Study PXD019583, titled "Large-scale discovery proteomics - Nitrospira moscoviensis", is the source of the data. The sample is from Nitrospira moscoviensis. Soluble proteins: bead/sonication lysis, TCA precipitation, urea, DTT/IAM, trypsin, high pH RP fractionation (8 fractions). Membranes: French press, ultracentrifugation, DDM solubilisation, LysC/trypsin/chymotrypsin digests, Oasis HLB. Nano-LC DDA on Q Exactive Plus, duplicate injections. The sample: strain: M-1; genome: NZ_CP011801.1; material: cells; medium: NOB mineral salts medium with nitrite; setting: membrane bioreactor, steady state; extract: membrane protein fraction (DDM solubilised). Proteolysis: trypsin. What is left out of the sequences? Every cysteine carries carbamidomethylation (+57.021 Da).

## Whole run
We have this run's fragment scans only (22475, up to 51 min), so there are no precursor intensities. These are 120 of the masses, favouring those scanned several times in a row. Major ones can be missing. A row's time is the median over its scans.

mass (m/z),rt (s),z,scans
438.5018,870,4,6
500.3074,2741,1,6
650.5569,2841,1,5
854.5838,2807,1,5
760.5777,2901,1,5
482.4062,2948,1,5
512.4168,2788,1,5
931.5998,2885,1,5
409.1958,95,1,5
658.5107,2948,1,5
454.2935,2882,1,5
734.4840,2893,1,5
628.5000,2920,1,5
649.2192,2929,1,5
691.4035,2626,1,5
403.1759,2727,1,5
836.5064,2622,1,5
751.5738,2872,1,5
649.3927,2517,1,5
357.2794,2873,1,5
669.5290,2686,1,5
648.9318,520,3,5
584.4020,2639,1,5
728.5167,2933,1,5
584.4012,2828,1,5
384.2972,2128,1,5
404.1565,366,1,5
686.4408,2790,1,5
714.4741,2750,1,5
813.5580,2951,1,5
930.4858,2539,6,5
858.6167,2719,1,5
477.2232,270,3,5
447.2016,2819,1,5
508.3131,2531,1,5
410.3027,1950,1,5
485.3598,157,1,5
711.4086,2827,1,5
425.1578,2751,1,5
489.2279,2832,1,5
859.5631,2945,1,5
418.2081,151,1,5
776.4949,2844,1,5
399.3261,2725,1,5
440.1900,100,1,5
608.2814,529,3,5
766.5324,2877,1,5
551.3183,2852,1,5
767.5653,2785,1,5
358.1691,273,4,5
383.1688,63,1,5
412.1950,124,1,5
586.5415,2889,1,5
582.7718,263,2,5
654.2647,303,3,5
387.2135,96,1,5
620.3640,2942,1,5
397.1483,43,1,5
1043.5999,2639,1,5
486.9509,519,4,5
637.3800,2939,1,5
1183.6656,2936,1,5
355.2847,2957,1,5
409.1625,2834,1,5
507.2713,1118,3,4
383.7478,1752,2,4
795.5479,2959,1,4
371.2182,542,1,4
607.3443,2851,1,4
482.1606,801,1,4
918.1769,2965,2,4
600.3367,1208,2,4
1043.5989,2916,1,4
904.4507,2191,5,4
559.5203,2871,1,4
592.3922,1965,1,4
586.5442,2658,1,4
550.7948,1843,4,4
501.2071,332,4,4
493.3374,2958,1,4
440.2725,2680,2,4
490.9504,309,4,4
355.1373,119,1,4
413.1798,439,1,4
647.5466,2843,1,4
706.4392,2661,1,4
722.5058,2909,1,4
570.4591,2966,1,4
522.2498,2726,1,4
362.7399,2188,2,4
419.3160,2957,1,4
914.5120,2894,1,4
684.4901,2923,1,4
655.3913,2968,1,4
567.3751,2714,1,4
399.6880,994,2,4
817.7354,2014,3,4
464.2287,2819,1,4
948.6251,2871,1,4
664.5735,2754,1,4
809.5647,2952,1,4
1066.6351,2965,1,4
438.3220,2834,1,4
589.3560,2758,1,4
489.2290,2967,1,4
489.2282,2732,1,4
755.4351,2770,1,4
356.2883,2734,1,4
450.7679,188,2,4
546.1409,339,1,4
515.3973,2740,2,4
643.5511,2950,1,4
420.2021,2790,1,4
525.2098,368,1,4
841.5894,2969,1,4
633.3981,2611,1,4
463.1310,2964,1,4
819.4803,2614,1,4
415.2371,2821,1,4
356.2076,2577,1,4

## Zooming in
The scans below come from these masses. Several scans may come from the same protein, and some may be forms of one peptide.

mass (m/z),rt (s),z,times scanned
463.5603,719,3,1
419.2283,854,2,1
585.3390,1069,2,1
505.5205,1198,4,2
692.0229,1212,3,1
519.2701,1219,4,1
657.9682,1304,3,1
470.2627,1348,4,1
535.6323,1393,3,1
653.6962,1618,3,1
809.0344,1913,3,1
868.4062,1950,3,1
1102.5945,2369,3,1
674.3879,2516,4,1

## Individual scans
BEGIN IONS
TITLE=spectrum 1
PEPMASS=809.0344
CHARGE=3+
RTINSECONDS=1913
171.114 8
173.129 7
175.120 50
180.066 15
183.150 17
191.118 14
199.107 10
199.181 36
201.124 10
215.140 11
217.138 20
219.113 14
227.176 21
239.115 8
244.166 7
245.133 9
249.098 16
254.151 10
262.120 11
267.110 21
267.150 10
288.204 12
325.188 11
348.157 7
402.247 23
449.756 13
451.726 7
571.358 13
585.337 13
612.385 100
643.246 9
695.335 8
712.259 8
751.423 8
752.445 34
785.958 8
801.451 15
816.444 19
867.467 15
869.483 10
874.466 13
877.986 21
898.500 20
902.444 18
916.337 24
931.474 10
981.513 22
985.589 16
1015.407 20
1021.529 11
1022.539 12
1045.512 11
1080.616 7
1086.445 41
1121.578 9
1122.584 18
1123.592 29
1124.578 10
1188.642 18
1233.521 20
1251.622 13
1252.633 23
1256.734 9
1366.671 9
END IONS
What each peak is:
612.385: y(5)
175.120: y(1)
1086.445: b(11)
752.445: y(7)-CH4SO
916.337: b(9)
402.247: y(3)
981.513: y(9)-CH4SO
1015.407: b(10)
1233.521: b(12)
816.444: y(7)
867.467: y(8)-CH4SO
288.204: y(2)
1045.512: y(9)
325.188: int. PIN
931.474: y(8)
643.246: b(6)
Possible identities:
#1 GFDADHGTDVAFFNDGM(+15.99)PINLR (confident)
Protein: Putative TonB-dependent receptor (NITMOv2_0566, A0A0K2G8T2)

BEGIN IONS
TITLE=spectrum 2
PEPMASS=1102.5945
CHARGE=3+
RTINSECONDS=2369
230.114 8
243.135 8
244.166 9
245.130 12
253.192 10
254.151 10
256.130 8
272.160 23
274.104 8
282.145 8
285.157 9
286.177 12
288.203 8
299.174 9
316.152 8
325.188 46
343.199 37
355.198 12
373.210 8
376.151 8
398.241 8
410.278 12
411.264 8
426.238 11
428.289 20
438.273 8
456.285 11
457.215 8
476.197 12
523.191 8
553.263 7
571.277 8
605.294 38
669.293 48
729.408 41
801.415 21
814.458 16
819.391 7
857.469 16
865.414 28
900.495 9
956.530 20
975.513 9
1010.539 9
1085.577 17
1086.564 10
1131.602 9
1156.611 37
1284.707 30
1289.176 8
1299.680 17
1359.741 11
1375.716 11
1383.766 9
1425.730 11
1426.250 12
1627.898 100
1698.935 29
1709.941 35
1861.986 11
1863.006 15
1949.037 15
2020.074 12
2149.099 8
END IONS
What each peak is:
1627.898: y(14)
325.188: b(4)-H2O
729.408: b(8)
1156.611: y(10)
343.199: b(4)
1284.707: y(11)
1698.935: y(15)
272.160: y(4)-H2O 2+
956.530: y(8)
428.289: a(5)
1085.577: y(9)
814.458: y(14) 2+
857.469: y(7)
1949.037: y(17)
2020.074: y(18)
245.130: int. PF
286.177: b(3)
1861.986: y(16)
456.285: b(5)
1425.730: y(26) 2+
1010.539: y(18) 2+
1131.602: y(20) 2+
1383.766: y(12)
438.273: b(5)-H2O
274.104: int. ASD
316.152: int. SDI
256.130: int. PAS
288.203: y(2)
373.210: int. TGIT
2149.099: y(19)
1289.176: b(25) 2+
243.135: int. LE
Possible identities:
#1 ALTGITTASDILEASYAPFVKAEVQPASWLR (confident)
Protein: Putative TonB-dependent receptor (NITMOv2_0566, A0A0K2G8T2)

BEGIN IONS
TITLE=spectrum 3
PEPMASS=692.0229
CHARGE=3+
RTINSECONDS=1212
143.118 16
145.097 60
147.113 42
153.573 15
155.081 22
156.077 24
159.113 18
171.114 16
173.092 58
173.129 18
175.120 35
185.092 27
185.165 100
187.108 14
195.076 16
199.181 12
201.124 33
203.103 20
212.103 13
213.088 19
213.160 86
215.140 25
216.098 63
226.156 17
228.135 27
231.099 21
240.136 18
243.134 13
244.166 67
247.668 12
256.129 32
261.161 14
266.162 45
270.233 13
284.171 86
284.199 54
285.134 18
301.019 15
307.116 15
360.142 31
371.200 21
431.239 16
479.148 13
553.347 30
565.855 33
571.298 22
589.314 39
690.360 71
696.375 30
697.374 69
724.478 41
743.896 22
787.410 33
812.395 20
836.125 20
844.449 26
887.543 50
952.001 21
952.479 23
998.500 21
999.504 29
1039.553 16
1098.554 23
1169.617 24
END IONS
What each peak is:
284.171: y(2)
690.360: y(6)
145.097: a(2)
173.092: b(2)
266.162: y(2)-H2O
147.113: y(1)
589.314: y(5)
787.410: y(14) 2+
256.129: b(3)-H2O
571.298: y(5)-H2O
743.896: y(13) 2+
155.081: b(2)-H2O
431.239: y(3)
Possible identities:
#1 ATTNLSPRDELSVTGTFHK (fairly confident)
Protein: Putative TonB-dependent receptor (NITMOv2_0566, A0A0K2G8T2)

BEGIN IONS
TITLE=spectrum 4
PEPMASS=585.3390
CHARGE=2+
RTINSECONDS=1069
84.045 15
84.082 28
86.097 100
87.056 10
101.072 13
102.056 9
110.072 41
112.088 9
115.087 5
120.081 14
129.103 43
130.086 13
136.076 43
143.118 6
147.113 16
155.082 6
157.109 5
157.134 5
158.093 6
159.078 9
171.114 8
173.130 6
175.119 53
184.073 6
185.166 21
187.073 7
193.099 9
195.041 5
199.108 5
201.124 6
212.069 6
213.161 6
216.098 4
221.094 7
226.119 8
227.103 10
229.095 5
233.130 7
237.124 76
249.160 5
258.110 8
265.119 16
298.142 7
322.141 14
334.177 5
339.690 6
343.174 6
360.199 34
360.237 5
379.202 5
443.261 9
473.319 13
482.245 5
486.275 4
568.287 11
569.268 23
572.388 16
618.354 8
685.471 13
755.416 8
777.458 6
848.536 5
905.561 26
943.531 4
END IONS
What each peak is:
86.097: imm(L/I)
237.124: a(2)
136.076: imm(Y)
129.103: y(1)-H2O
84.082: imm(K-NH3)
905.561: y(8)
572.388: y(5)
147.113: y(1)
265.119: b(2)
322.141: b(3)
473.319: y(4)
130.086: y(1)-NH3
685.471: y(6)
112.088: imm(R-NH3)
334.177: int. GYL
360.237: y(3)
848.536: y(7)
Possible identities:
#1 TYGYLVIGRK (confident)
Protein: histidine kinase (NITMOv2_0569, A0A0K2G7U8)

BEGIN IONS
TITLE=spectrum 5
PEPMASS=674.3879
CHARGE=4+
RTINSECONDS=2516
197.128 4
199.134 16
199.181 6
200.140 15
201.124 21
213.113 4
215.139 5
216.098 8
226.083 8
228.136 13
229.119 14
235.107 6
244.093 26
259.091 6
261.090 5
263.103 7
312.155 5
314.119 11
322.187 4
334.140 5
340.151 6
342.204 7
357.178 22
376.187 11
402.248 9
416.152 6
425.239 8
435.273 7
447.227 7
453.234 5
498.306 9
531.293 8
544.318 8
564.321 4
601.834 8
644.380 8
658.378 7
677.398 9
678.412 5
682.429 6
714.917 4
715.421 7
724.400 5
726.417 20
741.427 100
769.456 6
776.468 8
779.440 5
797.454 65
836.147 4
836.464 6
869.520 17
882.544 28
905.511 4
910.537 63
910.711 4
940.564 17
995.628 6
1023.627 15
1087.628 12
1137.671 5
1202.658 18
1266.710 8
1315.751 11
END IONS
What each peak is:
741.427: y(6)
797.454: b(7)
910.537: b(8)
882.544: a(8)
244.093: int. NE
357.178: int. LNE
201.124: a(2)
726.417: b(6)
1202.658: y(10)
940.564: y(8)
869.520: y(7)
1023.627: b(9)
200.140: int. AK
229.119: b(2)
228.136: int. LN
1087.628: y(9)
1315.751: y(11)
376.187: int. LDF
498.306: b(4)
402.248: y(3)
1266.710: b(11)
601.834: y(10) 2+
226.083: int. NE-H2O
544.318: y(9) 2+
216.098: int. NE-CO
644.380: y(5)
531.293: y(4)
658.378: y(11) 2+
447.227: int. LDFA
342.204: b(3)
263.103: int. DF
836.464: y(14) 2+
769.456: a(7)
235.107: int. DF-CO
995.628: a(9)
779.440: y(13) 2+
334.140: int. DFA
1137.671: b(10)
724.400: y(6)-NH3
714.917: y(12) 2+
Possible identities:
#1 DLIRVEAILNEILDFAKPLELNR (confident)
Protein: histidine kinase (NITMOv2_0569, A0A0K2G7U8)

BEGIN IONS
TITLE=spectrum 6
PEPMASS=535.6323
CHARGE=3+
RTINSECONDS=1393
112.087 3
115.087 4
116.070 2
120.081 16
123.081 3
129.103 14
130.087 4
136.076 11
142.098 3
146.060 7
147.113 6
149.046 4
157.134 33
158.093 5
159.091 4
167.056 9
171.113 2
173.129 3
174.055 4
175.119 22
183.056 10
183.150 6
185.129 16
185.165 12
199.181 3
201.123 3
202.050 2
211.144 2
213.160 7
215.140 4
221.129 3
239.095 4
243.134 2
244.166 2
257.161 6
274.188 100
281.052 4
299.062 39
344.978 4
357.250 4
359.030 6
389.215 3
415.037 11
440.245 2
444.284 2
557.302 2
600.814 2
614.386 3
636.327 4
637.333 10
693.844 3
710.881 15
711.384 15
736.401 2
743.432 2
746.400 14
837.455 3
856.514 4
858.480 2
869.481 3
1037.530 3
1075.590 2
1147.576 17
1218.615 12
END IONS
What each peak is:
274.188: y(2)
157.134: a(2)
175.119: y(1)
120.081: imm(F)
185.129: b(2)
711.384: y(13) 2+ isotope
710.881: y(13) 2+
746.400: y(14) 2+
637.333: y(5)
257.161: y(2)-NH3
158.093: y(1)-NH3
869.481: b(9)
173.129: int. TV-CO
1037.530: y(9)
201.123: int. TV
389.215: y(3)
837.455: y(7)
112.087: imm(R-NH3)
736.401: y(6)
171.113: int. GL
Possible identities:
#1 LAGGLRAETVTFDVR (confident)
Protein: Putative TonB-dependent receptor (NITMOv2_0566, A0A0K2G8T2)

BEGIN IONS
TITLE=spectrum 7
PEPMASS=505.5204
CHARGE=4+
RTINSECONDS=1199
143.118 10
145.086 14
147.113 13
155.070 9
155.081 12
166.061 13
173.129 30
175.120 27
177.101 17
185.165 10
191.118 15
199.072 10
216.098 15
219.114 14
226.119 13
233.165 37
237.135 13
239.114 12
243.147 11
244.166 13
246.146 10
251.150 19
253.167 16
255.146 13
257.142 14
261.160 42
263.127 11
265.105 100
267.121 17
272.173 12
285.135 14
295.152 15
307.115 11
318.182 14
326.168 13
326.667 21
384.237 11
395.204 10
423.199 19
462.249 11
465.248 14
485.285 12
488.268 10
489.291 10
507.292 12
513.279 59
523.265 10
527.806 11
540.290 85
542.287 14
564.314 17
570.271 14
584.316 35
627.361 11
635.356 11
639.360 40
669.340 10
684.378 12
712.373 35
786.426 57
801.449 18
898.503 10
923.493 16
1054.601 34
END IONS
What each peak is:
540.290: y(5)
513.279: b(4)
786.426: y(7)
639.360: y(6)
584.316: b(5)
712.373: b(7)
175.120: y(1)
423.199: int. GDIH
923.493: y(8)
253.167: b(2)-NH3
257.142: b(4) 2+
255.146: y(2)-NH3
485.285: a(4)
684.378: a(7)
272.173: y(2)
462.249: y(8) 2+
384.237: b(3)
523.265: y(5)-NH3
Possible identities:
#1 LRNEAAGVGDIHFVPGNPR (confident)
Protein: Putative TonB-dependent receptor (NITMOv2_0566, A0A0K2G8T2)

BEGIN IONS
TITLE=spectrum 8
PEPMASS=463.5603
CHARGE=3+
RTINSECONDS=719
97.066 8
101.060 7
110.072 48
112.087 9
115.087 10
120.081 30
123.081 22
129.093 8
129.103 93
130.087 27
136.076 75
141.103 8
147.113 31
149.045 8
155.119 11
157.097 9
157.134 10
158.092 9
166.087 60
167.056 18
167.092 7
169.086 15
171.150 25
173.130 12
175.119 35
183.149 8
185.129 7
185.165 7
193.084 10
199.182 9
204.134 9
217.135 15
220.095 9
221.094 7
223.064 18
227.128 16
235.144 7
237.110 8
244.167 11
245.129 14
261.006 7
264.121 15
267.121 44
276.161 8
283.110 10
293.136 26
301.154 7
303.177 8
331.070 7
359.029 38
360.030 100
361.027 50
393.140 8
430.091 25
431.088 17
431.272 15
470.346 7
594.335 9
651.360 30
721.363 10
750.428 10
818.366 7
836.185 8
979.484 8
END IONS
What each peak is:
136.076: imm(Y)
175.119: y(1)
651.360: y(5)
431.272: y(3)
750.428: y(6)
594.335: y(4)
158.092: y(1)-NH3
112.087: imm(R-NH3)
303.177: y(2)
979.484: y(9)
Possible identities:
#1 VM(+15.99)YGGDVGYKQR (confident)
Protein: Putative TonB-dependent receptor (NITMOv2_0566, A0A0K2G8T2)

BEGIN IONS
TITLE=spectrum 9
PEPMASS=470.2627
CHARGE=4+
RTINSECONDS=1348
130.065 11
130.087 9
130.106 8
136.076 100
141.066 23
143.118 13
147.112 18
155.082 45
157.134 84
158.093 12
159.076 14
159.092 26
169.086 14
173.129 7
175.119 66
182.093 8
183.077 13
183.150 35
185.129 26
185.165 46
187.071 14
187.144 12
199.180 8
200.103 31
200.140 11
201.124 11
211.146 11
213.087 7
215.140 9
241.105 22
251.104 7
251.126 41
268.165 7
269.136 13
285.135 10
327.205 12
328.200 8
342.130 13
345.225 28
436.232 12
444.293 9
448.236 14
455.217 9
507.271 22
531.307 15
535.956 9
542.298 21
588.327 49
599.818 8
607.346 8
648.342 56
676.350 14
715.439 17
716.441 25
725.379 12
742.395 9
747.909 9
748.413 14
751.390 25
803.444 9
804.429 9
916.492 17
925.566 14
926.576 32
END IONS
What each peak is:
136.076: imm(Y)
157.134: a(2)
175.119: y(1)
648.342: y(10) 2+
185.129: b(2)
542.298: y(8) 2+
748.413: y(12) 2+ isotope
342.130: int. PDE
158.093: y(1)-NH3
725.379: y(5)-NH3
455.217: int. PDEL
747.909: y(12) 2+
742.395: y(5)
599.818: y(9) 2+
328.200: int. QAK
Possible identities:
#1 ALAQAKPDELVTFYRR (fairly confident)
Protein: Lipoprotein (NITMOv2_2118, A0A0K2GC55)

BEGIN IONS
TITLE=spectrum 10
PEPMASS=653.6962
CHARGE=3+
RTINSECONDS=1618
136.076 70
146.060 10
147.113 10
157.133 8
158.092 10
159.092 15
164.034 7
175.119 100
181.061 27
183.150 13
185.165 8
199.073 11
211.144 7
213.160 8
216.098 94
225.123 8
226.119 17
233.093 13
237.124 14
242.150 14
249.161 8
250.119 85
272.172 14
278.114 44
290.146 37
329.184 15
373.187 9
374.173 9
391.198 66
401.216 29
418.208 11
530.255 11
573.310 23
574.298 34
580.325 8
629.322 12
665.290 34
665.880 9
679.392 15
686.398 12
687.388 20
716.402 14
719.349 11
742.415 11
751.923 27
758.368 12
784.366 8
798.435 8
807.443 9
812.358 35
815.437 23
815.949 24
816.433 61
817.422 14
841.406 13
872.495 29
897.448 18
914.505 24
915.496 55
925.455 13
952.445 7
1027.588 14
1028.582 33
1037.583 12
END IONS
What each peak is:
175.119: y(1)
216.098: b(2)
136.076: imm(Y)
290.146: y(2)
872.495: y(15) 2+
751.923: y(13) 2+
815.949: y(14) 2+
329.184: b(3)
716.402: y(12) 2+
629.322: b(6)
1037.583: y(9)-NH3
199.073: b(2)-NH3
742.415: y(6)
158.092: y(1)-NH3
807.443: y(14)-NH3 2+
665.880: y(11) 2+
Possible identities:
#1 SQLQATYLGVRPLIEDR (confident)
Protein: Putative TonB-dependent receptor (NITMOv2_0566, A0A0K2G8T2)
Likely interfering peptide: RSYEEFLQM(+15.99)EVEPER, 3+, precursor 653.31. Ions: y(3) 401.216, y(4) 530.255, b(5) 665.290, y(6) 758.368, b(6) 812.358

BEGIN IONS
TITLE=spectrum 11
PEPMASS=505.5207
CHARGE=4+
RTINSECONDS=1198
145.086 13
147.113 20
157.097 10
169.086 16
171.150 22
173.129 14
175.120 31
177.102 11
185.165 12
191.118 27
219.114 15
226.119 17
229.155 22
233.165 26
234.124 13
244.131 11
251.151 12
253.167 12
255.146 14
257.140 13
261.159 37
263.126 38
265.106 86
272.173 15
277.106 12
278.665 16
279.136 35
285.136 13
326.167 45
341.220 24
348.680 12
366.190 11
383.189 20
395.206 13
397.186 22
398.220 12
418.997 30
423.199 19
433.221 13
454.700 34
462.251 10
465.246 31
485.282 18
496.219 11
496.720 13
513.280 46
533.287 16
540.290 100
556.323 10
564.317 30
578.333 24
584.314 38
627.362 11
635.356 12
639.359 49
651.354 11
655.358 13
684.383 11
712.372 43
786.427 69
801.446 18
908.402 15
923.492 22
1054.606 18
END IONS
The same precursor as scan 7 and at about the same time. Shared peaks include scan 7's b(7), y(1), y(2), y(5), y(6), y(7), y(8) and y(8) 2+.
What each peak is:
540.290: y(5)
786.427: y(7)
639.359: y(6)
513.280: b(4)
712.372: b(7)
584.314: b(5)
175.120: y(1)
923.492: y(8)
423.199: int. GDIH
485.282: a(4)
272.173: y(2)
255.146: y(2)-NH3
257.140: b(4) 2+
655.358: b(6)
253.167: b(2)-NH3
398.220: int. IHF
684.383: a(7)
627.362: a(6)
462.251: y(8) 2+
556.323: a(5)
Possible identities:
#1 LRNEAAGVGDIHFVPGNPR (confident)
Protein: Putative TonB-dependent receptor (NITMOv2_0566, A0A0K2G8T2)

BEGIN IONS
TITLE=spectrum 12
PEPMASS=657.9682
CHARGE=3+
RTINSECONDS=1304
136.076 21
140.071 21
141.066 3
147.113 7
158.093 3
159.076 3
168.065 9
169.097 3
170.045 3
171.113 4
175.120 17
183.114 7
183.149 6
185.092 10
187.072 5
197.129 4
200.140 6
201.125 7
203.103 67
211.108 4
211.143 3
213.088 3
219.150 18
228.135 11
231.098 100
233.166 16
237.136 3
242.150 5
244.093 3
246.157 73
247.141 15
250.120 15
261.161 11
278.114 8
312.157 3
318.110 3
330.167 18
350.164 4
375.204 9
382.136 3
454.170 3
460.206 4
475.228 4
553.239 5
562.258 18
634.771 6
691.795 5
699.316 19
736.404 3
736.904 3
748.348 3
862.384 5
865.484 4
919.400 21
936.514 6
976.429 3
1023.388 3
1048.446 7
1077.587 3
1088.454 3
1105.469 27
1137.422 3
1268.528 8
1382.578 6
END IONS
What each peak is:
231.098: b(2)
246.157: y(2)
203.103: a(2)
1105.469: y(10)
919.400: y(8)
136.076: imm(Y)
699.316: y(6)
562.258: y(5)
330.167: b(3)
175.120: y(1)
233.166: int. FL-CO
250.120: int. NY-CO
228.135: int. LN
261.161: int. FL
375.204: int. FLN
278.114: int. NY
1268.528: y(11)
1048.446: y(9)
200.140: int. LN-CO
634.771: y(11) 2+
1382.578: y(12)
862.384: y(7)
553.239: y(10) 2+
187.072: int. GE
691.795: y(12) 2+
475.228: y(4)
460.206: y(8) 2+
350.164: y(6) 2+
454.170: int. HSND
159.076: int. GE-CO
158.093: y(1)-NH3
312.157: b(3)-H2O
213.088: b(2)-H2O
244.093: int. GEG
1088.454: y(10)-NH3
Possible identities:
#1 TEVFLNYGEGYHSNDAR (confident)
Protein: Putative TonB-dependent receptor (NITMOv2_0566, A0A0K2G8T2)

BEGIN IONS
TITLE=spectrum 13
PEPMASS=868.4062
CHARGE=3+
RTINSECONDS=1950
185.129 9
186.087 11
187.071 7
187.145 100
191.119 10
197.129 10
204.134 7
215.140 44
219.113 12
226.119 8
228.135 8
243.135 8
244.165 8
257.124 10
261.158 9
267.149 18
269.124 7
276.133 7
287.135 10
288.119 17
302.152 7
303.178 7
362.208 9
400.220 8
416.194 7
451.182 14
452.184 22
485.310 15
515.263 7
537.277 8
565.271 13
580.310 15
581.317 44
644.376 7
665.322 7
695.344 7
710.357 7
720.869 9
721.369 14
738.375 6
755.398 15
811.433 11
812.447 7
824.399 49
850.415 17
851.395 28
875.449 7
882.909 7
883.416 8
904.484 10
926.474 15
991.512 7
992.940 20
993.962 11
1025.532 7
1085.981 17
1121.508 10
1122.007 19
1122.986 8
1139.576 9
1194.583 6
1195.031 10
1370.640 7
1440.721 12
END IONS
What each peak is:
187.145: a(2)
215.140: b(2)
992.940: y(16) 2+
1122.007: y(19) 2+ isotope
1085.981: y(18) 2+
755.398: y(5)
1195.031: y(20) 2+
197.129: b(2)-H2O
1121.508: y(19) 2+
362.208: b(3)
883.416: y(14) 2+ isotope
665.322: y(10) 2+
269.124: int. NGP
416.194: int. NGPF
276.133: int. FAG
302.152: int. GPF
882.909: y(14) 2+
738.375: y(5)-NH3
Possible identities:
#1 TLFAGEGYYTNGPFQSDNRYFR (fairly confident)
Protein: Putative TonB-dependent receptor (NITMOv2_0566, A0A0K2G8T2)

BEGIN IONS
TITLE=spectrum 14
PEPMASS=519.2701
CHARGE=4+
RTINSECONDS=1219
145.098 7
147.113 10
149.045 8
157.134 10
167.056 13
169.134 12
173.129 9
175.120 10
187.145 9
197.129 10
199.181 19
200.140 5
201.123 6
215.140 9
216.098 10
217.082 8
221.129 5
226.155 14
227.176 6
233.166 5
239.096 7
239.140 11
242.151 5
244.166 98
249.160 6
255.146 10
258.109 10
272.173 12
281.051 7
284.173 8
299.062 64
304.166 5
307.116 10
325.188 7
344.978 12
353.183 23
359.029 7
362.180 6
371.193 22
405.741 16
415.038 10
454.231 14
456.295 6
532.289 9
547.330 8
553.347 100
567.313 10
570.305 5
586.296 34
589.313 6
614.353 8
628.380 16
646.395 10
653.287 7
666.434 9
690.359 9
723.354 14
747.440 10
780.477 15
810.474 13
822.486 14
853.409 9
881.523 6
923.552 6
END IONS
The same neutral mass as scan 3, in a different charge state and at about the same time. Shared peaks include that scan's y(1), y(2), y(5) and y(6).
What each peak is:
147.113: y(1)
532.289: y(4)
690.359: y(6)
284.173: y(2)
145.098: a(2)
589.313: y(5)
Possible identities:
#1 ATTNLSPRDELSVTGTFHK (fairly confident)
Protein: Putative TonB-dependent receptor (NITMOv2_0566, A0A0K2G8T2)

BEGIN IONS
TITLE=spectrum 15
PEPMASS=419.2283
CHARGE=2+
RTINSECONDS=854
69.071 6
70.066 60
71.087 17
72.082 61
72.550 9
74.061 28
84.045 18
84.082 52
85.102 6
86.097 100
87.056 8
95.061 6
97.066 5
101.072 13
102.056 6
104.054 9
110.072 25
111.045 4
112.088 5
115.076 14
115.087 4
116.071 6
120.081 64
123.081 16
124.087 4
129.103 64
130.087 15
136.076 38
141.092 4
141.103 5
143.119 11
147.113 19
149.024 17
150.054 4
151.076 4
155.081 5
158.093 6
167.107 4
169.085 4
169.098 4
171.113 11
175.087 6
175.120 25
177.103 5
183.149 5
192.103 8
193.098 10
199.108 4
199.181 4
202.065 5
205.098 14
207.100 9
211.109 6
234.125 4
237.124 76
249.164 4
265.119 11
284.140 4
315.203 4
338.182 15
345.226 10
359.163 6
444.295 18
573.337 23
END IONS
What each peak is:
86.097: imm(L/I)
237.124: a(2)
72.082: imm(V)
136.076: imm(Y)
74.061: a(1)
175.120: y(1)
573.337: y(5)
444.295: y(4)
84.045: imm(E-H2O)
265.119: b(2)
345.226: y(3)
158.093: y(1)-NH3
102.056: imm(E)
112.088: imm(R-NH3)
Possible identities:
#1 TYEVGLR (fairly confident)
Protein: Putative TonB-dependent receptor (NITMOv2_0566, A0A0K2G8T2)

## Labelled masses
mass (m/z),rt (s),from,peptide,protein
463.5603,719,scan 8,VM(+15.99)YGGDVGYKQR,Putative TonB-dependent receptor (A0A0K2G8T2)
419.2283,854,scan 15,TYEVGLR,Putative TonB-dependent receptor (A0A0K2G8T2)
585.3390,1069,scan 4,TYGYLVIGRK,histidine kinase (A0A0K2G7U8)
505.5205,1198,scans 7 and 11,LRNEAAGVGDIHFVPGNPR,Putative TonB-dependent receptor (A0A0K2G8T2)
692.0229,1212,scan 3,ATTNLSPRDELSVTGTFHK,Putative TonB-dependent receptor (A0A0K2G8T2)
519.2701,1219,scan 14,ATTNLSPRDELSVTGTFHK,Putative TonB-dependent receptor (A0A0K2G8T2)
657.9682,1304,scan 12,TEVFLNYGEGYHSNDAR,Putative TonB-dependent receptor (A0A0K2G8T2)
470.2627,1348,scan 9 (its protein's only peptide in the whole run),ALAQAKPDELVTFYRR,Lipoprotein (A0A0K2GC55) (rests on one peptide)
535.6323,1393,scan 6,LAGGLRAETVTFDVR,Putative TonB-dependent receptor (A0A0K2G8T2)
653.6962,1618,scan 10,SQLQATYLGVRPLIEDR,Putative TonB-dependent receptor (A0A0K2G8T2)
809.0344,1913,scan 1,GFDADHGTDVAFFNDGM(+15.99)PINLR,Putative TonB-dependent receptor (A0A0K2G8T2)
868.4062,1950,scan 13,TLFAGEGYYTNGPFQSDNRYFR,Putative TonB-dependent receptor (A0A0K2G8T2)
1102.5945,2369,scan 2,ALTGITTASDILEASYAPFVKAEVQPASWLR,Putative TonB-dependent receptor (A0A0K2G8T2)
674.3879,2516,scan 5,DLIRVEAILNEILDFAKPLELNR,histidine kinase (A0A0K2G7U8)

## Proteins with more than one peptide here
- Scans 1, 2, 3, 6, 7, 8, 10, 11, 12, 13, 14 and 15: 10 peptides of Putative TonB-dependent receptor (NITMOv2_0566, A0A0K2G8T2). These scans cover residues 98-119, 199-220, 227-245, 334-345, 377-422, 455-471, 486-492, 589-605 and 657-675 of its 685 residues.
- Scans 4 and 5: 2 peptides of histidine kinase (NITMOv2_0569, A0A0K2G7U8). These scans cover residues 129-138 and 437-459 of its 627 residues.